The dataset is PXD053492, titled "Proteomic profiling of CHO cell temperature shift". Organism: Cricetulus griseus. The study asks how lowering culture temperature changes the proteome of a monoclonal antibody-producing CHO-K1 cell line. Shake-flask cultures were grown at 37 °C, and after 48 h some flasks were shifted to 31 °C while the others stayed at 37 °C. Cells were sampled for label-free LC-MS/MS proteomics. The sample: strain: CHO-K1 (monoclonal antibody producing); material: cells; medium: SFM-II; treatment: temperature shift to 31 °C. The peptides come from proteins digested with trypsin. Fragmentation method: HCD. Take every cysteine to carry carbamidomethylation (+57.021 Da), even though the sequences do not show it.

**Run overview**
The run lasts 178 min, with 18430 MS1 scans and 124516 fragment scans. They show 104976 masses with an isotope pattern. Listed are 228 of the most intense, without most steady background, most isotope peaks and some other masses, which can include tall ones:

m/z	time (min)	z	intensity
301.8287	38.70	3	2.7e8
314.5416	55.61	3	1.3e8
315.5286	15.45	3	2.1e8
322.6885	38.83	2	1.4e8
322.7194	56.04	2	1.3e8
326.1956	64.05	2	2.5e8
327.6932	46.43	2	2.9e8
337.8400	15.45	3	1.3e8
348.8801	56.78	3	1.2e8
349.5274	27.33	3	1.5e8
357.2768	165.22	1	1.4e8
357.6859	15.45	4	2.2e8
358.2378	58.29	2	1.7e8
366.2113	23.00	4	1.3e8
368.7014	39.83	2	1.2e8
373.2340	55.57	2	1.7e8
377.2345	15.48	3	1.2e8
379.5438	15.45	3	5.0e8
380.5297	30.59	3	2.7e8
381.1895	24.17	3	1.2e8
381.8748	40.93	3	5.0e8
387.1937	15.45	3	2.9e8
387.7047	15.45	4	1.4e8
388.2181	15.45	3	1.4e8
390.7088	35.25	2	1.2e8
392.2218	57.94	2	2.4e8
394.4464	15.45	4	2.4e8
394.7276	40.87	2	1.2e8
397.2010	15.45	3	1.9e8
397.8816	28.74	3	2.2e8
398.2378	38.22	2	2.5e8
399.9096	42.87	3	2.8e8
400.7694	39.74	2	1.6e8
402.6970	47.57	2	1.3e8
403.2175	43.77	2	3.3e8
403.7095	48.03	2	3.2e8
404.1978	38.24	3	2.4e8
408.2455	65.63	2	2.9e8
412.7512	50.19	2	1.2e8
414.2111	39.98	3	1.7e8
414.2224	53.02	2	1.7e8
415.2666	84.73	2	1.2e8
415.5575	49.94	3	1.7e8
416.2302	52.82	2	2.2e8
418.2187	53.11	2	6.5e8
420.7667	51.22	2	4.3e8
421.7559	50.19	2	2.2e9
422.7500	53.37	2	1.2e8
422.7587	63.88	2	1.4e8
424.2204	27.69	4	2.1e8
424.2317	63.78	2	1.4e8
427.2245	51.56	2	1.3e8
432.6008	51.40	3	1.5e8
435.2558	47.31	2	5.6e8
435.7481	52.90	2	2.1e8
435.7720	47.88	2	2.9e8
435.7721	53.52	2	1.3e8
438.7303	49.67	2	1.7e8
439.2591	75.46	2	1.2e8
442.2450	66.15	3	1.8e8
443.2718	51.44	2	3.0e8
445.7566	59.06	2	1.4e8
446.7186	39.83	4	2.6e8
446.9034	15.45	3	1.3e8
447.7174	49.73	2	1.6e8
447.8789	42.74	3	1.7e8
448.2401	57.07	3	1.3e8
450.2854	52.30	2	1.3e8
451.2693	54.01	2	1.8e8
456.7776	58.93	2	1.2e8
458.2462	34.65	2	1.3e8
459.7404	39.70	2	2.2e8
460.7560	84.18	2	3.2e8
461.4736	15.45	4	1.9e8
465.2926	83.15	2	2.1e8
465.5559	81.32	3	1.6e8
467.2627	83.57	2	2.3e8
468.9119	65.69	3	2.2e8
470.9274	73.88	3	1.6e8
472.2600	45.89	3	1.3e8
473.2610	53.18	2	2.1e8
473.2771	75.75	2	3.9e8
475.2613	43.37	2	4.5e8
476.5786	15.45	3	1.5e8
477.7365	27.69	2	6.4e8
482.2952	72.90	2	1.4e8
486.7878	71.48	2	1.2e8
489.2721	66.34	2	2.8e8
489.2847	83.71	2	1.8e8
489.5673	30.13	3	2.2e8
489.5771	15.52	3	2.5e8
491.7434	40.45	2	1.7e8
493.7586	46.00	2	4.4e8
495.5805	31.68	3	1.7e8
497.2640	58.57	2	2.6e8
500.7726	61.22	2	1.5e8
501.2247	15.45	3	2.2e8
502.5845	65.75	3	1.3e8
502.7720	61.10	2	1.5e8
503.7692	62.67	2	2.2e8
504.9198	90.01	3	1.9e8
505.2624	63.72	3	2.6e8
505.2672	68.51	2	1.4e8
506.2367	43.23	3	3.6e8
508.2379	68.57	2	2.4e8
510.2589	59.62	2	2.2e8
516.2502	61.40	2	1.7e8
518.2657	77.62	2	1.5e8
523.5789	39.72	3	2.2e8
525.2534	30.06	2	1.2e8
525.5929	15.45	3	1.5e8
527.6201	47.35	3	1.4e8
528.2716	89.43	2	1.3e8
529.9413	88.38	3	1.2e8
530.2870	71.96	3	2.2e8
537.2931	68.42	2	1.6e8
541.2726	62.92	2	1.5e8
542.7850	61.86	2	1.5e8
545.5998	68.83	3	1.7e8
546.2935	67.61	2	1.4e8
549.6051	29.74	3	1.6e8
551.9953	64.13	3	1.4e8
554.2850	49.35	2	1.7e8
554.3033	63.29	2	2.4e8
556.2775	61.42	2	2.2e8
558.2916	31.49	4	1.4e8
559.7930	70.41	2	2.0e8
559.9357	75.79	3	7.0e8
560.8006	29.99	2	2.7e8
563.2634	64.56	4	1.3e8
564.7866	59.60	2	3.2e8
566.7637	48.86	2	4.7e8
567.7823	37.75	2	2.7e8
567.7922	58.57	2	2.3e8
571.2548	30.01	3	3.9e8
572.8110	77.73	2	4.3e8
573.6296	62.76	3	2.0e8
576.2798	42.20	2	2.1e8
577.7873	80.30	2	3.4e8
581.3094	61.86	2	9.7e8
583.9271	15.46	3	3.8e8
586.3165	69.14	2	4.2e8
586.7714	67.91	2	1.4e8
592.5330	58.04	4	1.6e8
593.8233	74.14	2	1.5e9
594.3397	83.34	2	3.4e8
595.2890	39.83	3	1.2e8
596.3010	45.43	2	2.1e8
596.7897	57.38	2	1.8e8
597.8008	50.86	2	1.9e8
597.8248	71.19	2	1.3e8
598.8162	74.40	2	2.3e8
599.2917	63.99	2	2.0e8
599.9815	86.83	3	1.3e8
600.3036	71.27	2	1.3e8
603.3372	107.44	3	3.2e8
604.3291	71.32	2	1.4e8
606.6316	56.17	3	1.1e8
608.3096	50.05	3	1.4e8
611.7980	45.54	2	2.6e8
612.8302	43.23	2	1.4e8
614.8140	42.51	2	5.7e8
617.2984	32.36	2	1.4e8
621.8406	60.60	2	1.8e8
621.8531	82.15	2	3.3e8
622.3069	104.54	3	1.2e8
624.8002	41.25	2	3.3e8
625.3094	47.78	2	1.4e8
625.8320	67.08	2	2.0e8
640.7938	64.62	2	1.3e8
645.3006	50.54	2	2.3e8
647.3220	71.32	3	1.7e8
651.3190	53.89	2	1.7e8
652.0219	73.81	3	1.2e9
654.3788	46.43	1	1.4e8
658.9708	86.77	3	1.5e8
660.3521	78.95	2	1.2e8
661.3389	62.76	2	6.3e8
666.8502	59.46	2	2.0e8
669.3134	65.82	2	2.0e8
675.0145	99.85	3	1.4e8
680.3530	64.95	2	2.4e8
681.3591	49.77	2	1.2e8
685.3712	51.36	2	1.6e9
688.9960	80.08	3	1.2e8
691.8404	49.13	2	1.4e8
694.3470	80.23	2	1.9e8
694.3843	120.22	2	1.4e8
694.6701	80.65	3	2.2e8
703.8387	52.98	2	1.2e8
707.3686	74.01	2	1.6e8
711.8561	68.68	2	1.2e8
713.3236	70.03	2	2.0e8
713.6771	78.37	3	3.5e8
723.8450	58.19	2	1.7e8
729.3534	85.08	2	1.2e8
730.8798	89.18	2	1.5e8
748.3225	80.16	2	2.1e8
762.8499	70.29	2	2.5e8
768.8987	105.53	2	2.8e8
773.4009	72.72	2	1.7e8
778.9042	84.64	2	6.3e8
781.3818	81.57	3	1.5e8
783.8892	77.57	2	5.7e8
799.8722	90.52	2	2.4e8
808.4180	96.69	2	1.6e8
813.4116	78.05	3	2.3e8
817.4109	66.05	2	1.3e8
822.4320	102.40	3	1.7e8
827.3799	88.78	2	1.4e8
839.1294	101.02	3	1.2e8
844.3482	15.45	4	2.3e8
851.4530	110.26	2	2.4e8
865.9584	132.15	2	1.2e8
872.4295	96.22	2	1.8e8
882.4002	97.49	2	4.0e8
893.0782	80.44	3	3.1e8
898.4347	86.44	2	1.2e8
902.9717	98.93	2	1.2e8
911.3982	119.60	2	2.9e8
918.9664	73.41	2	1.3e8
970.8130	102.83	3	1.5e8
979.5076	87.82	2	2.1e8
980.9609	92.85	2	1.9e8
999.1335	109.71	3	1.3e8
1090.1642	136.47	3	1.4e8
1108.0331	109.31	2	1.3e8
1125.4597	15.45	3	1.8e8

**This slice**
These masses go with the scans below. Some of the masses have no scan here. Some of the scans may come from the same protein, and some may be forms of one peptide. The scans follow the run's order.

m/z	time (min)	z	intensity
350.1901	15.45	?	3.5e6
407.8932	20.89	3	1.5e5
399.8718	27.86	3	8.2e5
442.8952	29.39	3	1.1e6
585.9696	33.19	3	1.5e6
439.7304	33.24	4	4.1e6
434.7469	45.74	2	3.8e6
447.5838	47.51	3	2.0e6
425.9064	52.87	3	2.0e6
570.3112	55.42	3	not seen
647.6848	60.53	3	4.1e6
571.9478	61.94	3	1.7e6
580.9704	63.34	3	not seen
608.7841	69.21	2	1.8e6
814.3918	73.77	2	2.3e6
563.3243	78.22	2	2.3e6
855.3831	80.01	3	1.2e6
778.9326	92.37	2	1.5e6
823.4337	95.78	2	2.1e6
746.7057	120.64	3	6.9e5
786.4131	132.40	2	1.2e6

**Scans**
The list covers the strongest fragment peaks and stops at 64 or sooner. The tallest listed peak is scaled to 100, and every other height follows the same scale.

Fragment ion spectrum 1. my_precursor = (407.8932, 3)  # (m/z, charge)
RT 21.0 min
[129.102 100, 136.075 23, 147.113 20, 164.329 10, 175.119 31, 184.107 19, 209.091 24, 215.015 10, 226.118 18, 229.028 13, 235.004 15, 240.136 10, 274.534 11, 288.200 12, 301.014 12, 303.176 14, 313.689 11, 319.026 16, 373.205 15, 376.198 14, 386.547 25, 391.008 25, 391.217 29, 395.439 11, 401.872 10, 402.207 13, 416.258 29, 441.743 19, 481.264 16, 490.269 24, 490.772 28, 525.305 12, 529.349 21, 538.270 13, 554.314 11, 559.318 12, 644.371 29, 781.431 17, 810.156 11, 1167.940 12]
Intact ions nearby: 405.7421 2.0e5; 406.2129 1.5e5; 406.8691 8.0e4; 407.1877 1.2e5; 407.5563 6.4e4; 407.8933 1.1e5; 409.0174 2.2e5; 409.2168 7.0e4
Best candidate: NKPTHDILQR, confident
Ions assigned:
[129.102 100 <?>, 136.075 23 <?>, 147.113 20 <?>, 164.329 10 <?>, 175.119 31 <y1+>, 184.107 19 <?>, 209.091 24 <?>, 215.015 10 <?>, 226.118 18 <b2-NH3+>, 229.028 13 <?>, 235.004 15 <?>, 240.136 10 <?>, 274.534 11 <?>, 288.200 12 <?>, 301.014 12 <?>, 303.176 14 <y2+>, 313.689 11 <y5-H2O++>, 319.026 16 <?>, 373.205 15 <?>, 376.198 14 <?>, 386.547 25 <?>, 391.008 25 <?>, 391.217 29 <y6++>, 395.439 11 <?>, 401.872 10 <?>, 402.207 13 <?>, 416.258 29 <y3+>, 441.743 19 <y7++>, 481.264 16 <y8-H2O++>, 490.269 24 <y8++>, 490.772 28 <y8++ isotope>, 525.305 12 <?>, 529.349 21 <y4+>, 538.270 13 <?>, 554.314 11 <y9++>, 559.318 12 <?>, 644.371 29 <y5+>, 781.431 17 <y6+>, 810.156 11 <?>, 1167.940 12 <?>]

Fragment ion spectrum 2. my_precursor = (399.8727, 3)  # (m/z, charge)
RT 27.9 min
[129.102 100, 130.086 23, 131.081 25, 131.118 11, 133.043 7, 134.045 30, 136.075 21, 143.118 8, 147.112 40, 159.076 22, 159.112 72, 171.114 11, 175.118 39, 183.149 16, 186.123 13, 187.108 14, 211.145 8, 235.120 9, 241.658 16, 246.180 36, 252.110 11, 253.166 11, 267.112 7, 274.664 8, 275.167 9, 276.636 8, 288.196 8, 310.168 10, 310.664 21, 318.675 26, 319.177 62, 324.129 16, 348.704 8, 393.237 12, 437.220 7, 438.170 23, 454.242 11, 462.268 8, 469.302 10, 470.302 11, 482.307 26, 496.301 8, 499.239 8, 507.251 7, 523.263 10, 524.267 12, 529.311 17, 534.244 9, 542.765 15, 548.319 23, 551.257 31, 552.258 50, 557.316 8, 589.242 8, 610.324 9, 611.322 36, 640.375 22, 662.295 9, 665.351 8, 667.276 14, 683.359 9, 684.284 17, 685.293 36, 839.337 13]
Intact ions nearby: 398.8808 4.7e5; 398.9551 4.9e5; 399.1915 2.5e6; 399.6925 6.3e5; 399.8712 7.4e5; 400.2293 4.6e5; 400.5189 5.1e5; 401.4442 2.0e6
Best candidate: LCQLNHADVK, probable
Ions assigned:
[129.102 100 <y1-H2O+>, 130.086 23 <y1-NH3+>, 131.081 25 <?>, 131.118 11 <?>, 133.043 7 <Imm-C(cam)>, 134.045 30 <?>, 136.075 21 <?>, 143.118 8 <?>, 147.112 40 <y1+>, 159.076 22 <?>, 159.112 72 <?>, 171.114 11 <?>, 175.118 39 <?>, 183.149 16 <?>, 186.123 13 <?>, 187.108 14 <?>, 211.145 8 <?>, 235.120 9 <?>, 241.658 16 <?>, 246.180 36 <y2+>, 252.110 11 <?>, 253.166 11 <?>, 267.112 7 <?>, 274.664 8 <?>, 275.167 9 <?>, 276.636 8 <?>, 288.196 8 <?>, 310.168 10 <?>, 310.664 21 <?>, 318.675 26 <?>, 319.177 62 <?>, 324.129 16 <?>, 348.704 8 <?>, 393.237 12 <?>, 437.220 7 <?>, 438.170 23 <?>, 454.242 11 <y8-NH3++>, 462.268 8 <?>, 469.302 10 <?>, 470.302 11 <?>, 482.307 26 <?>, 496.301 8 <?>, 499.239 8 <?>, 507.251 7 <?>, 523.263 10 <?>, 524.267 12 <?>, 529.311 17 <?>, 534.244 9 <y9-NH3++>, 542.765 15 <y9++>, 548.319 23 <?>, 551.257 31 <?>, 552.258 50 <?>, 557.316 8 <?>, 589.242 8 <?>, 610.324 9 <?>, 611.322 36 <?>, 640.375 22 <?>, 662.295 9 <?>, 665.351 8 <?>, 667.276 14 <?>, 683.359 9 <y6+>, 684.284 17 <?>, 685.293 36 <?>, 839.337 13 <?>]

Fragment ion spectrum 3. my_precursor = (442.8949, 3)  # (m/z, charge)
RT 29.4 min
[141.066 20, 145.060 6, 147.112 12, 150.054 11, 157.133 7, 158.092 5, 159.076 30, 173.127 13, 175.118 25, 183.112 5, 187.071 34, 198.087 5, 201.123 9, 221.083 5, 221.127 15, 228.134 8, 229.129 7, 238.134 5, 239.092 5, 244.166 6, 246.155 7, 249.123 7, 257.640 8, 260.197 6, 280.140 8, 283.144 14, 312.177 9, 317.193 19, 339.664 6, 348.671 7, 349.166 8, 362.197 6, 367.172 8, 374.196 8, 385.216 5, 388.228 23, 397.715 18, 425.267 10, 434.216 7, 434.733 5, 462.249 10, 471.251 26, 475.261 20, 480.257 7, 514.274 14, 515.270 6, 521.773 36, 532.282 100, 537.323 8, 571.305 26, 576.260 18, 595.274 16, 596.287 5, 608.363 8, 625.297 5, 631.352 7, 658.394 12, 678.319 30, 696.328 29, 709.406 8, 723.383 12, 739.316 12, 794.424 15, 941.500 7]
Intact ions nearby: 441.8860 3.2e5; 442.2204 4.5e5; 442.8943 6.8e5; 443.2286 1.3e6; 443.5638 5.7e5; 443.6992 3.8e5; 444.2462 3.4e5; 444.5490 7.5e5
Best candidate: AAHSIDTVGSAAAR, confident
Ions assigned:
[141.066 20 <SA-H2O internal>, 145.060 6 <GS internal>, 147.112 12 <?>, 150.054 11 <?>, 157.133 7 <?>, 158.092 5 <y1-NH3+>, 159.076 30 <SA internal>, 173.127 13 <SI-CO internal>, 175.118 25 <y1+>, 183.112 5 <SI-H2O internal>, 187.071 34 <?>, 198.087 5 <?>, 201.123 9 <SI internal>, 221.083 5 <?>, 221.127 15 <?>, 228.134 8 <?>, 229.129 7 <y2-NH3+>, 238.134 5 <y5++>, 239.092 5 <?>, 244.166 6 <?>, 246.155 7 <y2+>, 249.123 7 <?>, 257.640 8 <y6-H2O++>, 260.197 6 <?>, 280.140 8 <b3+>, 283.144 14 <?>, 312.177 9 <?>, 317.193 19 <y3+>, 339.664 6 <b7-H2O++>, 348.671 7 <b7++>, 349.166 8 <b4-H2O+>, 362.197 6 <?>, 367.172 8 <b4+>, 374.196 8 <?>, 385.216 5 <?>, 388.228 23 <y4+>, 397.715 18 <?>, 425.267 10 <?>, 434.216 7 <?>, 434.733 5 <?>, 462.249 10 <b5-H2O+>, 471.251 26 <?>, 475.261 20 <y5+>, 480.257 7 <b5+>, 514.274 14 <y6-H2O+>, 515.270 6 <y11-H2O++>, 521.773 36 <?>, 532.282 100 <y6+>, 537.323 8 <?>, 571.305 26 <?>, 576.260 18 <?>, 595.274 16 <?>, 596.287 5 <?>, 608.363 8 <?>, 625.297 5 <?>, 631.352 7 <y7+>, 658.394 12 <?>, 678.319 30 <b7-H2O+>, 696.328 29 <b7+>, 709.406 8 <?>, 723.383 12 <?>, 739.316 12 <?>, 794.424 15 <?>, 941.500 7 <?>]

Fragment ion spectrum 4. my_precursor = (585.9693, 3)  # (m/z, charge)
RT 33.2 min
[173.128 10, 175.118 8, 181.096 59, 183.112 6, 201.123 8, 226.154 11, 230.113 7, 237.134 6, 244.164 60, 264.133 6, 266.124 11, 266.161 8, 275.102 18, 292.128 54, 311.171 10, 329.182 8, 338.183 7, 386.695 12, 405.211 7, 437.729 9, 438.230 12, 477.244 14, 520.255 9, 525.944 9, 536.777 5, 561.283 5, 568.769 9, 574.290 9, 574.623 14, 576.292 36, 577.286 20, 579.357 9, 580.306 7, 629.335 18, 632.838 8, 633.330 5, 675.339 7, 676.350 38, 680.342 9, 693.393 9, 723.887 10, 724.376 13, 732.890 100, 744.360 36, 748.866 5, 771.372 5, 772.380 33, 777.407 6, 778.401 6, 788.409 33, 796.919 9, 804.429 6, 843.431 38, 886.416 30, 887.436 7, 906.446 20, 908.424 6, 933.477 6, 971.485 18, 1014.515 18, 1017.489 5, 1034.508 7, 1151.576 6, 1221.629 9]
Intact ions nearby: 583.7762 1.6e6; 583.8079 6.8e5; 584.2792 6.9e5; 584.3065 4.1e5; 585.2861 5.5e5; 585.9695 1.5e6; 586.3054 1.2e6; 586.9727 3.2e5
Best candidate: YQLSIHKNPNTSEPK, confident
Ions assigned:
[173.128 10 <LS-CO internal>, 175.118 8 <?>, 181.096 59 <?>, 183.112 6 <LS-H2O internal>, 201.123 8 <LS internal>, 226.154 11 <y2-H2O+>, 230.113 7 <?>, 237.134 6 <?>, 244.164 60 <y2+>, 264.133 6 <a2+>, 266.124 11 <?>, 266.161 8 <HK internal>, 275.102 18 <b2-NH3+>, 292.128 54 <b2+>, 311.171 10 <QLS-H2O internal>, 329.182 8 <QLS internal>, 338.183 7 <SIH internal>, 386.695 12 <y7++>, 405.211 7 <b3+>, 437.729 9 <?>, 438.230 12 <?>, 477.244 14 <?>, 520.255 9 <?>, 525.944 9 <?>, 536.777 5 <?>, 561.283 5 <y5+>, 568.769 9 <?>, 574.290 9 <?>, 574.623 14 <?>, 576.292 36 <y10++>, 577.286 20 <?>, 579.357 9 <?>, 580.306 7 <?>, 629.335 18 <?>, 632.838 8 <y11++>, 633.330 5 <?>, 675.339 7 <?>, 676.350 38 <y12++>, 680.342 9 <?>, 693.393 9 <?>, 723.887 10 <y13-H2O++>, 724.376 13 <b6-H2O+>, 732.890 100 <y13++>, 744.360 36 <?>, 748.866 5 <?>, 771.372 5 <?>, 772.380 33 <y7+>, 777.407 6 <?>, 778.401 6 <?>, 788.409 33 <y14-NH3++>, 796.919 9 <y14++>, 804.429 6 <?>, 843.431 38 <?>, 886.416 30 <y8+>, 887.436 7 <?>, 906.446 20 <?>, 908.424 6 <?>, 933.477 6 <?>, 971.485 18 <?>, 1014.515 18 <y9+>, 1017.489 5 <?>, 1034.508 7 <?>, 1151.576 6 <y10+>, 1221.629 9 <?>]

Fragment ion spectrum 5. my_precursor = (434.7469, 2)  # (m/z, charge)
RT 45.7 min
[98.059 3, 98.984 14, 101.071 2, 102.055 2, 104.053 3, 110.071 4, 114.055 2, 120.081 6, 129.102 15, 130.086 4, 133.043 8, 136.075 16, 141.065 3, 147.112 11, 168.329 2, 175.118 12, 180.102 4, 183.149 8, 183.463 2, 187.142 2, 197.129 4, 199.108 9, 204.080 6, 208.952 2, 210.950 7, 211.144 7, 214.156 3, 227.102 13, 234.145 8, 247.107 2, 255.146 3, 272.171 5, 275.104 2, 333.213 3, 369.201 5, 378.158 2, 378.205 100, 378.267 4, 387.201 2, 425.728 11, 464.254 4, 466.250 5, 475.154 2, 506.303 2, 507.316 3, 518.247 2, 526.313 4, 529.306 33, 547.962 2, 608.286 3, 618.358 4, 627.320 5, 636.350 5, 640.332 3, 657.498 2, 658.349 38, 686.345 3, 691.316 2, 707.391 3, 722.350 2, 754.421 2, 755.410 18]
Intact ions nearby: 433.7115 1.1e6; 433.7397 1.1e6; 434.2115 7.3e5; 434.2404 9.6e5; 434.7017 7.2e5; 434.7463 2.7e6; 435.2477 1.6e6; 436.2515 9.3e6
Best candidate: LPEGSLPR, confident
Ions assigned:
[98.059 3 <?>, 98.984 14 <?>, 101.071 2 <?>, 102.055 2 <Imm-E>, 104.053 3 <?>, 110.071 4 <?>, 114.055 2 <?>, 120.081 6 <?>, 129.102 15 <?>, 130.086 4 <?>, 133.043 8 <?>, 136.075 16 <?>, 141.065 3 <?>, 147.112 11 <?>, 168.329 2 <?>, 175.118 12 <y1+>, 180.102 4 <?>, 183.149 8 <a2+>, 183.463 2 <?>, 187.142 2 <?>, 197.129 4 <?>, 199.108 9 <PE-CO internal>, 204.080 6 <?>, 208.952 2 <?>, 210.950 7 <?>, 211.144 7 <b2+>, 214.156 3 <?>, 227.102 13 <PE internal>, 234.145 8 <?>, 247.107 2 <?>, 255.146 3 <y2-NH3+>, 272.171 5 <y2+>, 275.104 2 <?>, 333.213 3 <?>, 369.201 5 <y7-H2O++>, 378.158 2 <?>, 378.205 100 <y7++>, 378.267 4 <?>, 387.201 2 <?>, 425.728 11 <?>, 464.254 4 <?>, 466.250 5 <?>, 475.154 2 <?>, 506.303 2 <?>, 507.316 3 <?>, 518.247 2 <?>, 526.313 4 <?>, 529.306 33 <y5+>, 547.962 2 <?>, 608.286 3 <?>, 618.358 4 <?>, 627.320 5 <?>, 636.350 5 <?>, 640.332 3 <?>, 657.498 2 <?>, 658.349 38 <y6+>, 686.345 3 <?>, 691.316 2 <?>, 707.391 3 <?>, 722.350 2 <?>, 754.421 2 <?>, 755.410 18 <y7+>]

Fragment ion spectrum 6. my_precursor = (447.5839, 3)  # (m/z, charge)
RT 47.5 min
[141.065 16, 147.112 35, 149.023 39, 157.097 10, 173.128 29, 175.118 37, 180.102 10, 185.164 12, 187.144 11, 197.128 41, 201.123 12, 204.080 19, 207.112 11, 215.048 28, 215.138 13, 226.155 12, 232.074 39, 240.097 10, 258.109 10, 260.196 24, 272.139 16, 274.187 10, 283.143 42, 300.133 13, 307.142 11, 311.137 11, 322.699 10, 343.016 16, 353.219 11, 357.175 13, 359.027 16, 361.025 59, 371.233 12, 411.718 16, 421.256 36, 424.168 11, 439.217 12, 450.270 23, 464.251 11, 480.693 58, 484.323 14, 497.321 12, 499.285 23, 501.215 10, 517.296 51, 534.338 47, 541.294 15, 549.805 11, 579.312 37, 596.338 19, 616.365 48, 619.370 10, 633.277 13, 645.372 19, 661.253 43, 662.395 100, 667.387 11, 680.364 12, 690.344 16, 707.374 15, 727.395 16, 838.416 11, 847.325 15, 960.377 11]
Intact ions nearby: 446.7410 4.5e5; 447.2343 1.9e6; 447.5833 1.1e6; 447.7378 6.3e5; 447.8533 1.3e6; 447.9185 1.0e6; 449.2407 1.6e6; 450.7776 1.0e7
Best candidate: ELKPEQVEQLK, confident
Ions assigned:
[141.065 16 <?>, 147.112 35 <y1+>, 149.023 39 <?>, 157.097 10 <?>, 173.128 29 <?>, 175.118 37 <?>, 180.102 10 <?>, 185.164 12 <?>, 187.144 11 <?>, 197.128 41 <?>, 201.123 12 <?>, 204.080 19 <?>, 207.112 11 <?>, 215.048 28 <?>, 215.138 13 <a2+>, 226.155 12 <?>, 232.074 39 <?>, 240.097 10 <?>, 258.109 10 <?>, 260.196 24 <y2+>, 272.139 16 <?>, 274.187 10 <?>, 283.143 42 <?>, 300.133 13 <?>, 307.142 11 <?>, 311.137 11 <?>, 322.699 10 <?>, 343.016 16 <?>, 353.219 11 <b3-H2O+>, 357.175 13 <EQV internal>, 359.027 16 <?>, 361.025 59 <?>, 371.233 12 <?>, 411.718 16 <?>, 421.256 36 <?>, 424.168 11 <?>, 439.217 12 <?>, 450.270 23 <b4-H2O+>, 464.251 11 <?>, 480.693 58 <?>, 484.323 14 <?>, 497.321 12 <?>, 499.285 23 <y4-H2O+>, 501.215 10 <?>, 517.296 51 <y4+>, 534.338 47 <?>, 541.294 15 <y9-NH3++>, 549.805 11 <y9++>, 579.312 37 <b5-H2O+>, 596.338 19 <?>, 616.365 48 <y5+>, 619.370 10 <?>, 633.277 13 <?>, 645.372 19 <?>, 661.253 43 <?>, 662.395 100 <?>, 667.387 11 <?>, 680.364 12 <?>, 690.344 16 <?>, 707.374 15 <b6-H2O+>, 727.395 16 <y6-NH3+>, 838.416 11 <?>, 847.325 15 <?>, 960.377 11 <?>]

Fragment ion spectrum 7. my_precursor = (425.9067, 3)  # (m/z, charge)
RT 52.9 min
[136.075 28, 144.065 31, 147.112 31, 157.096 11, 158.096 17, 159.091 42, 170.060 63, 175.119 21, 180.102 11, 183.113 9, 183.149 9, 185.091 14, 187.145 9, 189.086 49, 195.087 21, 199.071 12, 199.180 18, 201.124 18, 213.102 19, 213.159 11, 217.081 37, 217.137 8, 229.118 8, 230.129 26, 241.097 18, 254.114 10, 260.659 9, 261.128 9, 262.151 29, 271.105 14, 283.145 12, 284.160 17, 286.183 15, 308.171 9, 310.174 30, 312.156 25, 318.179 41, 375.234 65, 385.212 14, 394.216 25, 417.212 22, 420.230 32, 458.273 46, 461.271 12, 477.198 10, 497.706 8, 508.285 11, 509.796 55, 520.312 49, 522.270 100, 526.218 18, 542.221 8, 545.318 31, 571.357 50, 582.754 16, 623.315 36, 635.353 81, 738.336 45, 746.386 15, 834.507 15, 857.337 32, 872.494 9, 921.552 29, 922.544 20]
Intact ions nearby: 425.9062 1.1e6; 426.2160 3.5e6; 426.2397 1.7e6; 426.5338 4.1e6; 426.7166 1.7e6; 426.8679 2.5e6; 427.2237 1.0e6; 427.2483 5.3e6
Best candidate: WAPSSVKPIYK, confident
Ions assigned:
[136.075 28 <Imm-Y>, 144.065 31 <?>, 147.112 31 <y1+>, 157.096 11 <?>, 158.096 17 <?>, 159.091 42 <Imm-W>, 170.060 63 <?>, 175.119 21 <?>, 180.102 11 <?>, 183.113 9 <?>, 183.149 9 <?>, 185.091 14 <?>, 187.145 9 <?>, 189.086 49 <?>, 195.087 21 <?>, 199.071 12 <?>, 199.180 18 <?>, 201.124 18 <?>, 213.102 19 <?>, 213.159 11 <?>, 217.081 37 <?>, 217.137 8 <?>, 229.118 8 <?>, 230.129 26 <a2+>, 241.097 18 <?>, 254.114 10 <?>, 260.659 9 <y4++>, 261.128 9 <?>, 262.151 29 <?>, 271.105 14 <?>, 283.145 12 <?>, 284.160 17 <?>, 286.183 15 <?>, 308.171 9 <?>, 310.174 30 <y2+>, 312.156 25 <?>, 318.179 41 <?>, 375.234 65 <?>, 385.212 14 <?>, 394.216 25 <?>, 417.212 22 <?>, 420.230 32 <p-NH3+++>, 458.273 46 <?>, 461.271 12 <y8++>, 477.198 10 <?>, 497.706 8 <?>, 508.285 11 <?>, 509.796 55 <y9++>, 520.312 49 <y4+>, 522.270 100 <?>, 526.218 18 <?>, 542.221 8 <?>, 545.318 31 <y10++>, 571.357 50 <?>, 582.754 16 <?>, 623.315 36 <?>, 635.353 81 <?>, 738.336 45 <?>, 746.386 15 <?>, 834.507 15 <y7+>, 857.337 32 <?>, 872.494 9 <?>, 921.552 29 <?>, 922.544 20 <?>]
Probably mixed in: DTLM(ox)ISR (2+), giving 175.119 y1+; 217.081 b2+; 262.151 y2+; 375.234 y3+; 477.198 b4+; 522.270 y4+; 635.353 y5+

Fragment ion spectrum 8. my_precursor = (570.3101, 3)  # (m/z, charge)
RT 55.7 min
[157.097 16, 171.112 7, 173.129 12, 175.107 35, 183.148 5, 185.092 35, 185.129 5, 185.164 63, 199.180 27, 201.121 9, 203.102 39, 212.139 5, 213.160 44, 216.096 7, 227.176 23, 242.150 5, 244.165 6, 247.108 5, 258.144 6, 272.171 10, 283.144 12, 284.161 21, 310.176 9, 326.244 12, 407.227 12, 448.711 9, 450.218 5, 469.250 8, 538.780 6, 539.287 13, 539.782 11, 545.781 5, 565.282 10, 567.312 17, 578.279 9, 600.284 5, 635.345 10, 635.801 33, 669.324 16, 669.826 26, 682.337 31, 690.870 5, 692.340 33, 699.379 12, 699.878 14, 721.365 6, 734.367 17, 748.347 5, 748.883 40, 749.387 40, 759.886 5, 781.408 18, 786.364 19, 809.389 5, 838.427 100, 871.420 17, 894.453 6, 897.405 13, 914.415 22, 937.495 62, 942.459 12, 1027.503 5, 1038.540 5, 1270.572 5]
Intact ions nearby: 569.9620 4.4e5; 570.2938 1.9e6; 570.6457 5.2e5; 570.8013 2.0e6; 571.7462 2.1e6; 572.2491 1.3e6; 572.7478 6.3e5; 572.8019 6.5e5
Best candidate: LVLLAEQAHGVSSQEK, confident
Ions assigned:
[157.097 16 <?>, 171.112 7 <?>, 173.129 12 <?>, 175.107 35 <?>, 183.148 5 <?>, 185.092 35 <?>, 185.129 5 <?>, 185.164 63 <a2+>, 199.180 27 <?>, 201.121 9 <?>, 203.102 39 <?>, 212.139 5 <?>, 213.160 44 <b2+>, 216.096 7 <?>, 227.176 23 <?>, 242.150 5 <?>, 244.165 6 <?>, 247.108 5 <?>, 258.144 6 <y2-H2O+>, 272.171 10 <?>, 283.144 12 <?>, 284.161 21 <?>, 310.176 9 <?>, 326.244 12 <b3+>, 407.227 12 <?>, 448.711 9 <?>, 450.218 5 <?>, 469.250 8 <?>, 538.780 6 <?>, 539.287 13 <?>, 539.782 11 <?>, 545.781 5 <?>, 565.282 10 <?>, 567.312 17 <?>, 578.279 9 <y5+>, 600.284 5 <y11++>, 635.345 10 <?>, 635.801 33 <y12++>, 669.324 16 <?>, 669.826 26 <?>, 682.337 31 <?>, 690.870 5 <?>, 692.340 33 <y13++>, 699.379 12 <?>, 699.878 14 <?>, 721.365 6 <?>, 734.367 17 <y7+>, 748.347 5 <?>, 748.883 40 <y14++>, 749.387 40 <y14++ isotope>, 759.886 5 <?>, 781.408 18 <?>, 786.364 19 <?>, 809.389 5 <?>, 838.427 100 <?>, 871.420 17 <y8+>, 894.453 6 <?>, 897.405 13 <?>, 914.415 22 <?>, 937.495 62 <?>, 942.459 12 <y9+>, 1027.503 5 <?>, 1038.540 5 <?>, 1270.572 5 <?>]
Probably mixed in: TTVGVDGSLYK (2+), giving 203.102 b2+; 310.176 y2+; 567.312 y5+; 682.337 y6+; 781.408 y7+; 838.427 y8+; 937.495 y9+; 1038.540 y10+

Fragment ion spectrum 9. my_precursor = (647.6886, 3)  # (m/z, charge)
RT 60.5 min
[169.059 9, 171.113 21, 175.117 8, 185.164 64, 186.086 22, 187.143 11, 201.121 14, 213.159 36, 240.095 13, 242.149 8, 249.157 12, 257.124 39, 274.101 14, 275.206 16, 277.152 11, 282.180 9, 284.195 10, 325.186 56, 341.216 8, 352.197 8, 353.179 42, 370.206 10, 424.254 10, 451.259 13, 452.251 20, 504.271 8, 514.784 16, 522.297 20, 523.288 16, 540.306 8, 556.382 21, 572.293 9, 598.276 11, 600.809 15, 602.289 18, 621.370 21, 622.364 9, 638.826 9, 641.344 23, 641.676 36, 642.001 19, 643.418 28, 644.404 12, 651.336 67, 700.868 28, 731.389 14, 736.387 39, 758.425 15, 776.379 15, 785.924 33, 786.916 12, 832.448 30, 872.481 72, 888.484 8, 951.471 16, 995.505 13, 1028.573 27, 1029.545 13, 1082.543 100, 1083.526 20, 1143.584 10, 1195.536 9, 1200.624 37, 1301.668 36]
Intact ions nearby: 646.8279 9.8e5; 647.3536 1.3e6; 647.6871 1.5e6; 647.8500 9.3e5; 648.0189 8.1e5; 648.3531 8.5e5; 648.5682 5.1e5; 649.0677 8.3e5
Best candidate: no reliable match

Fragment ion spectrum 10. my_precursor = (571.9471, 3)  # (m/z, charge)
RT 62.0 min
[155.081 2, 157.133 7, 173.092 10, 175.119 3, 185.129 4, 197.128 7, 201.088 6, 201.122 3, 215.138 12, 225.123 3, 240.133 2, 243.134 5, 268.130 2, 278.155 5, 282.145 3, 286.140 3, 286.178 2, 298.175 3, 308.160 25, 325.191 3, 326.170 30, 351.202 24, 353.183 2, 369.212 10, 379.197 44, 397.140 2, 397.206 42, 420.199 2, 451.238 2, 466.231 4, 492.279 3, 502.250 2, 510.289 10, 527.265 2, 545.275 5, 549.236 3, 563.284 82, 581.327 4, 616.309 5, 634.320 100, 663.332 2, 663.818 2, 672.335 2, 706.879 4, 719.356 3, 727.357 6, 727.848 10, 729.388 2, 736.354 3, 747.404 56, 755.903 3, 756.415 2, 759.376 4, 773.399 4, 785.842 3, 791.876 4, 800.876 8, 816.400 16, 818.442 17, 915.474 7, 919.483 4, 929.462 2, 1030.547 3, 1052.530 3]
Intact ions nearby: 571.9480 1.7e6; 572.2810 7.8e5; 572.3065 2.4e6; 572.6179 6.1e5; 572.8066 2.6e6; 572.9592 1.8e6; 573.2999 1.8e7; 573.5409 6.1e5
Best candidate: IEQQYHVGPLEMNR, probable
Ions assigned:
[155.081 2 <?>, 157.133 7 <?>, 173.092 10 <?>, 175.119 3 <y1+>, 185.129 4 <?>, 197.128 7 <?>, 201.088 6 <?>, 201.122 3 <?>, 215.138 12 <a2+>, 225.123 3 <b2-H2O+>, 240.133 2 <?>, 243.134 5 <b2+>, 268.130 2 <?>, 278.155 5 <?>, 282.145 3 <?>, 286.140 3 <?>, 286.178 2 <?>, 298.175 3 <?>, 308.160 25 <?>, 325.191 3 <?>, 326.170 30 <?>, 351.202 24 <?>, 353.183 2 <b3-H2O+>, 369.212 10 <?>, 379.197 44 <?>, 397.140 2 <?>, 397.206 42 <?>, 420.199 2 <y3+>, 451.238 2 <?>, 466.231 4 <?>, 492.279 3 <?>, 502.250 2 <?>, 510.289 10 <?>, 527.265 2 <?>, 545.275 5 <?>, 549.236 3 <y4+>, 563.284 82 <?>, 581.327 4 <?>, 616.309 5 <?>, 634.320 100 <?>, 663.332 2 <y11-H2O++>, 663.818 2 <y11-NH3++>, 672.335 2 <y11++>, 706.879 4 <?>, 719.356 3 <?>, 727.357 6 <y12-H2O++>, 727.848 10 <y12-NH3++>, 729.388 2 <?>, 736.354 3 <y12++>, 747.404 56 <?>, 755.903 3 <?>, 756.415 2 <?>, 759.376 4 <y6+>, 773.399 4 <?>, 785.842 3 <?>, 791.876 4 <y13-H2O++>, 800.876 8 <y13++>, 816.400 16 <y7+>, 818.442 17 <?>, 915.474 7 <y8+>, 919.483 4 <?>, 929.462 2 <?>, 1030.547 3 <?>, 1052.530 3 <b9+>]

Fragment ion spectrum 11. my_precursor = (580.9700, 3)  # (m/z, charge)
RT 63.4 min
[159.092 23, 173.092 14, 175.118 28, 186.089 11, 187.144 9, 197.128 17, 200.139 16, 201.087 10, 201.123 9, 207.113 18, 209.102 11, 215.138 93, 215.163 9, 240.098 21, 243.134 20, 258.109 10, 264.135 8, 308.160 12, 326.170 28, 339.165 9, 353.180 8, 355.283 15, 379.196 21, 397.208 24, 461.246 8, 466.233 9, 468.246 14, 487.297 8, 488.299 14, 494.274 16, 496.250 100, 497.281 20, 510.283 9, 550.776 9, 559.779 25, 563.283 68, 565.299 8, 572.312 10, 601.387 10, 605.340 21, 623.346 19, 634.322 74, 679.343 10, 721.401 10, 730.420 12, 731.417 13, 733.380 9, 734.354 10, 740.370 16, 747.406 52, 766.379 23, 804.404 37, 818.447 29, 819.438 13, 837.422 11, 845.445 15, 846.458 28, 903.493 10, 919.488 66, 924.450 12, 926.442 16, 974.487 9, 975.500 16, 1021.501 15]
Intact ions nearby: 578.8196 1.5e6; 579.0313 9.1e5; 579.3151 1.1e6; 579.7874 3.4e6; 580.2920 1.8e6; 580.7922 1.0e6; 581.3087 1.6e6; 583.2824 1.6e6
Best candidate: AHTLLSPPSASNATFAR, confident
Ions assigned:
[159.092 23 <?>, 173.092 14 <?>, 175.118 28 <y1+>, 186.089 11 <?>, 187.144 9 <?>, 197.128 17 <?>, 200.139 16 <?>, 201.087 10 <?>, 201.123 9 <?>, 207.113 18 <?>, 209.102 11 <b2+>, 215.138 93 <?>, 215.163 9 <?>, 240.098 21 <?>, 243.134 20 <?>, 258.109 10 <?>, 264.135 8 <?>, 308.160 12 <?>, 326.170 28 <?>, 339.165 9 <?>, 353.180 8 <?>, 355.283 15 <?>, 379.196 21 <?>, 397.208 24 <?>, 461.246 8 <?>, 466.233 9 <?>, 468.246 14 <?>, 487.297 8 <?>, 488.299 14 <?>, 494.274 16 <y4+>, 496.250 100 <?>, 497.281 20 <?>, 510.283 9 <?>, 550.776 9 <y11-H2O++>, 559.779 25 <y11++>, 563.283 68 <?>, 565.299 8 <y5+>, 572.312 10 <?>, 601.387 10 <?>, 605.340 21 <b6-H2O+>, 623.346 19 <b6+>, 634.322 74 <?>, 679.343 10 <y6+>, 721.401 10 <?>, 730.420 12 <?>, 731.417 13 <?>, 733.380 9 <?>, 734.354 10 <?>, 740.370 16 <?>, 747.406 52 <?>, 766.379 23 <y7+>, 804.404 37 <?>, 818.447 29 <?>, 819.438 13 <?>, 837.422 11 <y8+>, 845.445 15 <?>, 846.458 28 <?>, 903.493 10 <?>, 919.488 66 <?>, 924.450 12 <y9+>, 926.442 16 <?>, 974.487 9 <?>, 975.500 16 <?>, 1021.501 15 <y10+>]

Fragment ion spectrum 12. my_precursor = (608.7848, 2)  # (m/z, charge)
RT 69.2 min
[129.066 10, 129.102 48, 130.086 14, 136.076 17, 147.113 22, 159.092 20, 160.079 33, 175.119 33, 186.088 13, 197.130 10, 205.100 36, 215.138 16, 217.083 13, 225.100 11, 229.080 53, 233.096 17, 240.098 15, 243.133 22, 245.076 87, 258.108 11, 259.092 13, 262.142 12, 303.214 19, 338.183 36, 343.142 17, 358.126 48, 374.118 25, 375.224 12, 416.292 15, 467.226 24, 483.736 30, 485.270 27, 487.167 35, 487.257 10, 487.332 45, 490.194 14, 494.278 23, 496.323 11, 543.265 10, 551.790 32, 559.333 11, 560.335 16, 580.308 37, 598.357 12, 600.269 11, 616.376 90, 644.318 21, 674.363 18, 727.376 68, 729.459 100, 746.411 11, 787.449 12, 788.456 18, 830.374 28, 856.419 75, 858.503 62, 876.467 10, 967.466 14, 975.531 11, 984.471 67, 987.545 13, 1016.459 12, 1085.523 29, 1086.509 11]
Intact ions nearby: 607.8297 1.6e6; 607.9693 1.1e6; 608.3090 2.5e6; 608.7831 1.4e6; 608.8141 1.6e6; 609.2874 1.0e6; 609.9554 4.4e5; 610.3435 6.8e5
Best candidate: MTQEFLEYR, confident
Ions assigned:
[129.066 10 <?>, 129.102 48 <?>, 130.086 14 <?>, 136.076 17 <Imm-Y>, 147.113 22 <?>, 159.092 20 <?>, 160.079 33 <?>, 175.119 33 <y1+>, 186.088 13 <?>, 197.130 10 <?>, 205.100 36 <a2+>, 215.138 16 <?>, 217.083 13 <?>, 225.100 11 <?>, 229.080 53 <?>, 233.096 17 <b2+>, 240.098 15 <?>, 243.133 22 <?>, 245.076 87 <?>, 258.108 11 <?>, 259.092 13 <?>, 262.142 12 <?>, 303.214 19 <?>, 338.183 36 <y2+>, 343.142 17 <b3-H2O+>, 358.126 48 <?>, 374.118 25 <?>, 375.224 12 <?>, 416.292 15 <?>, 467.226 24 <y3+>, 483.736 30 <y7-H2O++>, 485.270 27 <?>, 487.167 35 <?>, 487.257 10 <?>, 487.332 45 <?>, 490.194 14 <b4+>, 494.278 23 <?>, 496.323 11 <?>, 543.265 10 <y8++>, 551.790 32 <?>, 559.333 11 <?>, 560.335 16 <?>, 580.308 37 <y4+>, 598.357 12 <?>, 600.269 11 <p-NH3++>, 616.376 90 <?>, 644.318 21 <?>, 674.363 18 <?>, 727.376 68 <y5+>, 729.459 100 <?>, 746.411 11 <?>, 787.449 12 <?>, 788.456 18 <?>, 830.374 28 <?>, 856.419 75 <y6+>, 858.503 62 <?>, 876.467 10 <?>, 967.466 14 <?>, 975.531 11 <?>, 984.471 67 <y7+>, 987.545 13 <?>, 1016.459 12 <?>, 1085.523 29 <y8+>, 1086.509 11 <?>]

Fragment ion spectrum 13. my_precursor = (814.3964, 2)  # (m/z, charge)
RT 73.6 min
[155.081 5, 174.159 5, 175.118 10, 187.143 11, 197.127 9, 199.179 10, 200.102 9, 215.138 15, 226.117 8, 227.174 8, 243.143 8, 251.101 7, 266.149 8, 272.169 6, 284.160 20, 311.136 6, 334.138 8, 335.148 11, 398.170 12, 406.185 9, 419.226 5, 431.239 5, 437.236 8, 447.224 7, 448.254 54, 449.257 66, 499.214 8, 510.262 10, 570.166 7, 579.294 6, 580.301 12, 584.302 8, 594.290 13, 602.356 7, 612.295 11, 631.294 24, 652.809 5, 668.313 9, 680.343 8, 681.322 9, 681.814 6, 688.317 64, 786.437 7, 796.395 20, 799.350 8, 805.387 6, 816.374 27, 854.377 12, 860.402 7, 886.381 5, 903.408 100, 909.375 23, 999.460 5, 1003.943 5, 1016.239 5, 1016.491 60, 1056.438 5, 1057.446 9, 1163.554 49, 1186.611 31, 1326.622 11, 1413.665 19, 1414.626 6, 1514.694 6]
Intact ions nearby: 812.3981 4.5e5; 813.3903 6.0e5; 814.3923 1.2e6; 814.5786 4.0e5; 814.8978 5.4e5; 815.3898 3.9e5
Best candidate: ITSYFLSQGPQACR, confident
Ions assigned:
[155.081 5 <GP internal>, 174.159 5 <?>, 175.118 10 <y1+>, 187.143 11 <a2+>, 197.127 9 <b2-H2O+>, 199.179 10 <?>, 200.102 9 <QA internal>, 215.138 15 <b2+>, 226.117 8 <PQ internal>, 227.174 8 <?>, 243.143 8 <?>, 251.101 7 <SY internal>, 266.149 8 <?>, 272.169 6 <?>, 284.160 20 <b3-H2O+>, 311.136 6 <YF internal>, 334.138 8 <?>, 335.148 11 <y2+>, 398.170 12 <SYF internal>, 406.185 9 <y3+>, 419.226 5 <?>, 431.239 5 <?>, 437.236 8 <?>, 447.224 7 <b4-H2O+>, 448.254 54 <?>, 449.257 66 <?>, 499.214 8 <TSYF internal>, 510.262 10 <?>, 570.166 7 <?>, 579.294 6 <?>, 580.301 12 <?>, 584.302 8 <a5+>, 594.290 13 <b5-H2O+>, 602.356 7 <?>, 612.295 11 <b5+>, 631.294 24 <y5+>, 652.809 5 <?>, 668.313 9 <?>, 680.343 8 <?>, 681.322 9 <?>, 681.814 6 <?>, 688.317 64 <y6+>, 786.437 7 <?>, 796.395 20 <?>, 799.350 8 <y7-NH3+>, 805.387 6 <p-H2O++>, 816.374 27 <y7+>, 854.377 12 <?>, 860.402 7 <?>, 886.381 5 <y8-NH3+>, 903.408 100 <y8+>, 909.375 23 <?>, 999.460 5 <y9-NH3+>, 1003.943 5 <?>, 1016.239 5 <?>, 1016.491 60 <y9+>, 1056.438 5 <?>, 1057.446 9 <?>, 1163.554 49 <y10+>, 1186.611 31 <?>, 1326.622 11 <y11+>, 1413.665 19 <y12+>, 1414.626 6 <?>, 1514.694 6 <y13+>]

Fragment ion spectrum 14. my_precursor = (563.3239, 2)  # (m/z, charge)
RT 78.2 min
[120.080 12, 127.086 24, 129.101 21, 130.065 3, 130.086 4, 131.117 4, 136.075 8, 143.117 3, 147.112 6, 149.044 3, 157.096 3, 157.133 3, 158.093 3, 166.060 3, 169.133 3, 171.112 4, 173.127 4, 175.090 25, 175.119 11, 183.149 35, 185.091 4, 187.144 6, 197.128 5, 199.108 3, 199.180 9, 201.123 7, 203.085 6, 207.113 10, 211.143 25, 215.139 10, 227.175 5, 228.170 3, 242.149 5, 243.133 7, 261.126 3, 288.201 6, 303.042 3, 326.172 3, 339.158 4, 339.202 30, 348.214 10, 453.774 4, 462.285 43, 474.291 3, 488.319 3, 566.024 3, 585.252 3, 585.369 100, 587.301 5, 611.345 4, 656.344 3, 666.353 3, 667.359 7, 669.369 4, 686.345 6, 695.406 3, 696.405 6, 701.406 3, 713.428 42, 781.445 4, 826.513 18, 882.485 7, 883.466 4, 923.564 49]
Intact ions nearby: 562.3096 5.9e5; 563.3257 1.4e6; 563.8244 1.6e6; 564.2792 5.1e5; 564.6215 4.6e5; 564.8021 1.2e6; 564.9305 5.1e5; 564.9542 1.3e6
Best candidate: AMPLQPSILR, confident
Ions assigned:
[120.080 12 <?>, 127.086 24 <?>, 129.101 21 <?>, 130.065 3 <?>, 130.086 4 <?>, 131.117 4 <?>, 136.075 8 <?>, 143.117 3 <?>, 147.112 6 <?>, 149.044 3 <?>, 157.096 3 <PS-CO internal>, 157.133 3 <?>, 158.093 3 <y1-NH3+>, 166.060 3 <?>, 169.133 3 <?>, 171.112 4 <?>, 173.127 4 <SI-CO internal>, 175.090 25 <a2+>, 175.119 11 <y1+>, 183.149 35 <PL-CO internal>, 185.091 4 <PS internal>, 187.144 6 <?>, 197.128 5 <?>, 199.108 3 <?>, 199.180 9 <IL-CO internal>, 201.123 7 <SI internal>, 203.085 6 <b2+>, 207.113 10 <?>, 211.143 25 <PL internal>, 215.139 10 <?>, 227.175 5 <IL internal>, 228.170 3 <?>, 242.149 5 <LQ internal>, 243.133 7 <?>, 261.126 3 <?>, 288.201 6 <y2+>, 303.042 3 <?>, 326.172 3 <?>, 339.158 4 <?>, 339.202 30 <PLQ internal>, 348.214 10 <y6-H2O++>, 453.774 4 <y8-NH3++>, 462.285 43 <y8++>, 474.291 3 <?>, 488.319 3 <y4+>, 566.024 3 <?>, 585.252 3 <?>, 585.369 100 <y5+>, 587.301 5 <?>, 611.345 4 <?>, 656.344 3 <?>, 666.353 3 <?>, 667.359 7 <?>, 669.369 4 <?>, 686.345 6 <?>, 695.406 3 <?>, 696.405 6 <y6-NH3+>, 701.406 3 <?>, 713.428 42 <y6+>, 781.445 4 <?>, 826.513 18 <y7+>, 882.485 7 <?>, 883.466 4 <?>, 923.564 49 <y8+>]

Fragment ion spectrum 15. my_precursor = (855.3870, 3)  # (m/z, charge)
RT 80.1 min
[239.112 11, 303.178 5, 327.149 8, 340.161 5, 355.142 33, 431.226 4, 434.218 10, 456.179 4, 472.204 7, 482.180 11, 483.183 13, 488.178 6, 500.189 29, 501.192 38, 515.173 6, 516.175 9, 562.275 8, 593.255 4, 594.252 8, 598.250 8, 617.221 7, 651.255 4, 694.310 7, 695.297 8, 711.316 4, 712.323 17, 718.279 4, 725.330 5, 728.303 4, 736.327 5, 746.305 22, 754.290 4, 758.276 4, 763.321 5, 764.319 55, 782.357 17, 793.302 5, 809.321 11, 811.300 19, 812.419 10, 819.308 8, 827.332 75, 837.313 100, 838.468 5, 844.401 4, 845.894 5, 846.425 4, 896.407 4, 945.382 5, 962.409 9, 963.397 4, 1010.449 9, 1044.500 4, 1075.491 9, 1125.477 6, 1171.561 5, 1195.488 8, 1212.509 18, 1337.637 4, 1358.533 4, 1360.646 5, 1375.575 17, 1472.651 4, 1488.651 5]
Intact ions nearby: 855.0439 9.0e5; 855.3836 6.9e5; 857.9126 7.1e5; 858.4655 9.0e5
Best candidate: TSSDLNSEQILYSDNNGYQMQR selected as M+1, confident
Ions assigned:
[239.112 11 <?>, 303.178 5 <y2+>, 327.149 8 <?>, 340.161 5 <?>, 355.142 33 <?>, 431.226 4 <?>, 434.218 10 <y3+>, 456.179 4 <?>, 472.204 7 <?>, 482.180 11 <?>, 483.183 13 <?>, 488.178 6 <?>, 500.189 29 <?>, 501.192 38 <?>, 515.173 6 <?>, 516.175 9 <?>, 562.275 8 <y4+>, 593.255 4 <?>, 594.252 8 <?>, 598.250 8 <y10-NH3++>, 617.221 7 <?>, 651.255 4 <?>, 694.310 7 <?>, 695.297 8 <?>, 711.316 4 <?>, 712.323 17 <?>, 718.279 4 <?>, 725.330 5 <?>, 728.303 4 <?>, 736.327 5 <?>, 746.305 22 <?>, 754.290 4 <?>, 758.276 4 <?>, 763.321 5 <?>, 764.319 55 <?>, 782.357 17 <y6+>, 793.302 5 <?>, 809.321 11 <?>, 811.300 19 <?>, 812.419 10 <?>, 819.308 8 <?>, 827.332 75 <?>, 837.313 100 <?>, 838.468 5 <?>, 844.401 4 <?>, 845.894 5 <?>, 846.425 4 <?>, 896.407 4 <y7+>, 945.382 5 <b9-NH3+>, 962.409 9 <b9+>, 963.397 4 <?>, 1010.449 9 <y8+>, 1044.500 4 <?>, 1075.491 9 <b10+>, 1125.477 6 <y9+>, 1171.561 5 <?>, 1195.488 8 <y10-NH3+>, 1212.509 18 <y10+>, 1337.637 4 <?>, 1358.533 4 <y11-NH3+>, 1360.646 5 <?>, 1375.575 17 <y11+>, 1472.651 4 <?>, 1488.651 5 <y12+>]

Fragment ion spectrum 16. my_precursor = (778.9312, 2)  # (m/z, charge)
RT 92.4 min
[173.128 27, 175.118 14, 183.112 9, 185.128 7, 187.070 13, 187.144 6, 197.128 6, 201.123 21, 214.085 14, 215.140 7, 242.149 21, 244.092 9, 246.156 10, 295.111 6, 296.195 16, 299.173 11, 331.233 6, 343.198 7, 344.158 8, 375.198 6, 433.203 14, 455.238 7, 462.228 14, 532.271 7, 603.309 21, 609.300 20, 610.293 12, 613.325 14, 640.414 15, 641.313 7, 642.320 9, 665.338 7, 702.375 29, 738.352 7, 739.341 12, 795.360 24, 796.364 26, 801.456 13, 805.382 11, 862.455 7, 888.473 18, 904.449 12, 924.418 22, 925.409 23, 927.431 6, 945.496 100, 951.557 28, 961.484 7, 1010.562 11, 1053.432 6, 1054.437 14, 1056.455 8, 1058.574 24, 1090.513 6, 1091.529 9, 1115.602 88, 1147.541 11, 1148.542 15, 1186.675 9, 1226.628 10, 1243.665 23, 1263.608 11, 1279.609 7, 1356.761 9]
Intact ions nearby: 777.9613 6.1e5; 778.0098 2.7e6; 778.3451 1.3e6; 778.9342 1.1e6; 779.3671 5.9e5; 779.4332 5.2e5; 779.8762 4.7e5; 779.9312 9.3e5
Best candidate: VTLQGLGSVVAVEER, confident
Ions assigned:
[173.128 27 <a2+>, 175.118 14 <y1+>, 183.112 9 <b2-H2O+>, 185.128 7 <?>, 187.070 13 <?>, 187.144 6 <TL-CO internal>, 197.128 6 <TL-H2O internal>, 201.123 21 <b2+>, 214.085 14 <?>, 215.140 7 <TL internal>, 242.149 21 <LQ internal>, 244.092 9 <?>, 246.156 10 <?>, 295.111 6 <?>, 296.195 16 <b3-H2O+>, 299.173 11 <LQG internal>, 331.233 6 <?>, 343.198 7 <TLQ internal>, 344.158 8 <?>, 375.198 6 <?>, 433.203 14 <y3+>, 455.238 7 <?>, 462.228 14 <?>, 532.271 7 <y4+>, 603.309 21 <y5+>, 609.300 20 <?>, 610.293 12 <?>, 613.325 14 <y12-H2O++>, 640.414 15 <?>, 641.313 7 <?>, 642.320 9 <?>, 665.338 7 <?>, 702.375 29 <y6+>, 738.352 7 <?>, 739.341 12 <?>, 795.360 24 <?>, 796.364 26 <?>, 801.456 13 <y7+>, 805.382 11 <?>, 862.455 7 <?>, 888.473 18 <y8+>, 904.449 12 <?>, 924.418 22 <?>, 925.409 23 <?>, 927.431 6 <?>, 945.496 100 <y9+>, 951.557 28 <?>, 961.484 7 <?>, 1010.562 11 <?>, 1053.432 6 <?>, 1054.437 14 <?>, 1056.455 8 <?>, 1058.574 24 <y10+>, 1090.513 6 <?>, 1091.529 9 <?>, 1115.602 88 <y11+>, 1147.541 11 <?>, 1148.542 15 <?>, 1186.675 9 <?>, 1226.628 10 <y12-NH3+>, 1243.665 23 <y12+>, 1263.608 11 <?>, 1279.609 7 <?>, 1356.761 9 <y13+>]
Probably mixed in: AFVHWYVGEGMEEGEFSEAR (3+), giving 246.156 y2+; 375.198 y3+; 455.238 b4+; 462.228 y4+; 609.300 y5+; 641.313 b5+; 795.360 y7+

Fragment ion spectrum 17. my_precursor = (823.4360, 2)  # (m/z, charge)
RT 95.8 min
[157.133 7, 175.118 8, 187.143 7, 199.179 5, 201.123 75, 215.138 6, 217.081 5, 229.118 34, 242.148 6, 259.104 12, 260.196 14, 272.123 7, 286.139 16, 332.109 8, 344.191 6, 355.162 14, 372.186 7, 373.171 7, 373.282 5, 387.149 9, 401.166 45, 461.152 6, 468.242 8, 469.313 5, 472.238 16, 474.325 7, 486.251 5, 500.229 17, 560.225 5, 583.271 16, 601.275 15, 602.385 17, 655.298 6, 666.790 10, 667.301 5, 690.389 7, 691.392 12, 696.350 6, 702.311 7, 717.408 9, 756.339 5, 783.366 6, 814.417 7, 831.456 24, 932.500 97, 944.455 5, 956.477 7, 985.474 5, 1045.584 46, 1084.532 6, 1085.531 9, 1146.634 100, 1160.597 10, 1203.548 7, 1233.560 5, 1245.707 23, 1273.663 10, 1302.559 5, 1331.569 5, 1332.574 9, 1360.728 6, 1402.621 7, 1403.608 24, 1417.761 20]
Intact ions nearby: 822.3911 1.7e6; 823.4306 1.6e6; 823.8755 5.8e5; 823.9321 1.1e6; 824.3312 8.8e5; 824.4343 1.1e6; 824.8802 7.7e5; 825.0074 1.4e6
Best candidate: no peptide assigned

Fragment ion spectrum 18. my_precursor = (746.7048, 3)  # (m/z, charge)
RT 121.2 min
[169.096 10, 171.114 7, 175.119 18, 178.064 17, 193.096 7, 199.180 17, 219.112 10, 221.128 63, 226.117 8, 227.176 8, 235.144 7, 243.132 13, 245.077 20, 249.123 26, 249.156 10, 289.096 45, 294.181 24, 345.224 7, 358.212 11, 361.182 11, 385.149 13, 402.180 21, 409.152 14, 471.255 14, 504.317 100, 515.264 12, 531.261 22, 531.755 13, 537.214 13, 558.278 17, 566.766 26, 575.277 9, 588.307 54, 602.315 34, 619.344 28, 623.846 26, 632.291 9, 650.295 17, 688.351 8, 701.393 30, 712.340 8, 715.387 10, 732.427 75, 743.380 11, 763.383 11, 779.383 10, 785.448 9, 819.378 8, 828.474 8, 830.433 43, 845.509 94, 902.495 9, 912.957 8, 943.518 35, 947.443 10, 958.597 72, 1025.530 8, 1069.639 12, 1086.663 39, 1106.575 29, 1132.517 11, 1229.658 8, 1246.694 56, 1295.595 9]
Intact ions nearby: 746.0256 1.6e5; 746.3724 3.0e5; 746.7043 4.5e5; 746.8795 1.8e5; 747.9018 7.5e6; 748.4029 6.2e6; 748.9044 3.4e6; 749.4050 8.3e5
Best candidate: DELKDAFQNAYLELGGLGER, confident
Ions assigned:
[169.096 10 <?>, 171.114 7 <?>, 175.119 18 <y1+>, 178.064 17 <?>, 193.096 7 <?>, 199.180 17 <?>, 219.112 10 <?>, 221.128 63 <?>, 226.117 8 <?>, 227.176 8 <?>, 235.144 7 <?>, 243.132 13 <?>, 245.077 20 <b2+>, 249.123 26 <?>, 249.156 10 <?>, 289.096 45 <?>, 294.181 24 <?>, 345.224 7 <?>, 358.212 11 <?>, 361.182 11 <y3+>, 385.149 13 <?>, 402.180 21 <?>, 409.152 14 <?>, 471.255 14 <?>, 504.317 100 <?>, 515.264 12 <?>, 531.261 22 <?>, 531.755 13 <?>, 537.214 13 <?>, 558.278 17 <?>, 566.766 26 <b10++>, 575.277 9 <?>, 588.307 54 <y6+>, 602.315 34 <?>, 619.344 28 <?>, 623.846 26 <?>, 632.291 9 <?>, 650.295 17 <?>, 688.351 8 <?>, 701.393 30 <y7+>, 712.340 8 <?>, 715.387 10 <?>, 732.427 75 <?>, 743.380 11 <?>, 763.383 11 <?>, 779.383 10 <?>, 785.448 9 <?>, 819.378 8 <b7+>, 828.474 8 <?>, 830.433 43 <y8+>, 845.509 94 <?>, 902.495 9 <?>, 912.957 8 <?>, 943.518 35 <y9+>, 947.443 10 <b8+>, 958.597 72 <?>, 1025.530 8 <?>, 1069.639 12 <?>, 1086.663 39 <?>, 1106.575 29 <y10+>, 1132.517 11 <b10+>, 1229.658 8 <?>, 1246.694 56 <?>, 1295.595 9 <b11+>]

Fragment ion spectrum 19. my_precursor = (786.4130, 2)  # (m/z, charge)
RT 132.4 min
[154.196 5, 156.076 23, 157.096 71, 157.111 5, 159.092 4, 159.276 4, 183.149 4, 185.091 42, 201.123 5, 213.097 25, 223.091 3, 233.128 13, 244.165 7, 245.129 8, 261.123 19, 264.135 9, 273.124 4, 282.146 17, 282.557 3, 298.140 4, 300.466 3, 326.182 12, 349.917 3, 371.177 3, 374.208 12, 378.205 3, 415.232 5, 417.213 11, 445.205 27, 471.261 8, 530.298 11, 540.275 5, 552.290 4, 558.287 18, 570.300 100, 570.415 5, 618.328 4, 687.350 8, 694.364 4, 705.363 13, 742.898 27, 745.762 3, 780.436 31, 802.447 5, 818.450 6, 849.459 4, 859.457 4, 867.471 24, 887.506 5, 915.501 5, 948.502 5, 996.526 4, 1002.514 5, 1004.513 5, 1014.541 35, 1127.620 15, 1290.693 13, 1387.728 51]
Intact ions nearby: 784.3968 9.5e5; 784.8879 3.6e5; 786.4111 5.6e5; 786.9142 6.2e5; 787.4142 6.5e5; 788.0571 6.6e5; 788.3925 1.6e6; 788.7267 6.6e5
Best candidate: SPPYIFSPIPFLGH, confident
Ions assigned:
[154.196 5 <?>, 156.076 23 <y1+>, 157.096 71 <a2+>, 157.111 5 <?>, 159.092 4 <?>, 159.276 4 <?>, 183.149 4 <?>, 185.091 42 <b2+>, 201.123 5 <?>, 213.097 25 <y2+>, 223.091 3 <?>, 233.128 13 <PY-CO internal>, 244.165 7 <?>, 245.129 8 <PF internal>, 261.123 19 <PY internal>, 264.135 9 <b3-H2O+>, 273.124 4 <?>, 282.146 17 <b3+>, 282.557 3 <?>, 298.140 4 <?>, 300.466 3 <?>, 326.182 12 <y3+>, 349.917 3 <?>, 371.177 3 <?>, 374.208 12 <PYI internal>, 378.205 3 <?>, 415.232 5 <PFLG internal>, 417.213 11 <a4+>, 445.205 27 <b4+>, 471.261 8 <PPYI internal>, 530.298 11 <a5+>, 540.275 5 <b5-H2O+>, 552.290 4 <?>, 558.287 18 <b5+>, 570.300 100 <y5+>, 570.415 5 <?>, 618.328 4 <PPYIF internal>, 687.350 8 <b6-H2O+>, 694.364 4 <y12++>, 705.363 13 <b6+>, 742.898 27 <y13++>, 745.762 3 <?>, 780.436 31 <y7+>, 802.447 5 <?>, 818.450 6 <?>, 849.459 4 <y8-H2O+>, 859.457 4 <?>, 867.471 24 <y8+>, 887.506 5 <?>, 915.501 5 <?>, 948.502 5 <?>, 996.526 4 <y9-H2O+>, 1002.514 5 <b9+>, 1004.513 5 <?>, 1014.541 35 <y9+>, 1127.620 15 <y10+>, 1290.693 13 <y11+>, 1387.728 51 <y12+>]

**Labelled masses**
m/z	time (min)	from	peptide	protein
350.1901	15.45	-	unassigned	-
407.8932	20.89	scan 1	NKPTHDILQR	Phkb
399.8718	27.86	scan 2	LCQLNHADVK	NAD-capped RNA hydrolase NUDT12 (A0A8C2LJW4)
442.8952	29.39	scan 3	AAHSIDTVGSAAAR	Acad11
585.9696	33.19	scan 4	YQLSIHKNPNTSEPK	Sodium/potassium-transporting ATPase subunit alpha (A0A061IKK9)
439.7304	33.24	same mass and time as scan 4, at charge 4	YQLSIHKNPNTSEPK	Sodium/potassium-transporting ATPase subunit alpha (A0A061IKK9)
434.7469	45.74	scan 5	LPEGSLPR	Large ribosomal subunit protein mL66 (A0A9J7EYW3)
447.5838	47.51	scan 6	ELKPEQVEQLK	Nuclear RNA export factor 1 (G3II27)
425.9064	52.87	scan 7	WAPSSVKPIYK	Large ribosomal subunit protein mL66 (A0A9J7EYW3)
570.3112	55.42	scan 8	LVLLAEQAHGVSSQEK	Man2b2
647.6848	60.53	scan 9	unassigned	-
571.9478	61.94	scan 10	IEQQYHVGPLEMNR	Man2b2
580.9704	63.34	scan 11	AHTLLSPPSASNATFAR	Pold2
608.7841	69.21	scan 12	MTQEFLEYR	Man2b2
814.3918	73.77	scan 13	ITSYFLSQGPQACR	Rnaseh2a
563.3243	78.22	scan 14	AMPLQPSILR	Pold2
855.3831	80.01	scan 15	TSSDLNSEQILYSDNNGYQMQR selected as M+1	Man2b2
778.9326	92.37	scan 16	VTLQGLGSVVAVEER	Man2b2
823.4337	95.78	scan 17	unassigned	-
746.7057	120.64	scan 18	DELKDAFQNAYLELGGLGER	Sodium/potassium-transporting ATPase subunit alpha (A0A061IKK9)
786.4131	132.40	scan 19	SPPYIFSPIPFLGH	Lanosterol 14-alpha demethylase (G3GXG4)

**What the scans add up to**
- Scans 4 and 18: 2 peptides of Sodium/potassium-transporting ATPase subunit alpha (H671_1g1941, A0A061IKK9). These scans cover residues 508-522 and 552-571 of its 1059 residues.
- Scans 5 and 7: 2 peptides of Large ribosomal subunit protein mL66 (LOC113832540, A0A9J7EYW3). These scans cover residues 135-142 and 154-164 of its 196 residues.
- Scans 8, 10, 12, 15 and 16: 5 peptides of Alpha-mannosidase (Man2b2, A0A8C2MGN8). These scans cover residues 608-616, 695-708, 714-735, 766-781 and 934-948 of its 1006 residues.
- Scans 11 and 14: 2 peptides of DNA polymerase delta subunit 2 (Pold2, A0A9J7EZU6). These scans cover residues 29-45 and 119-128 of its 488 residues.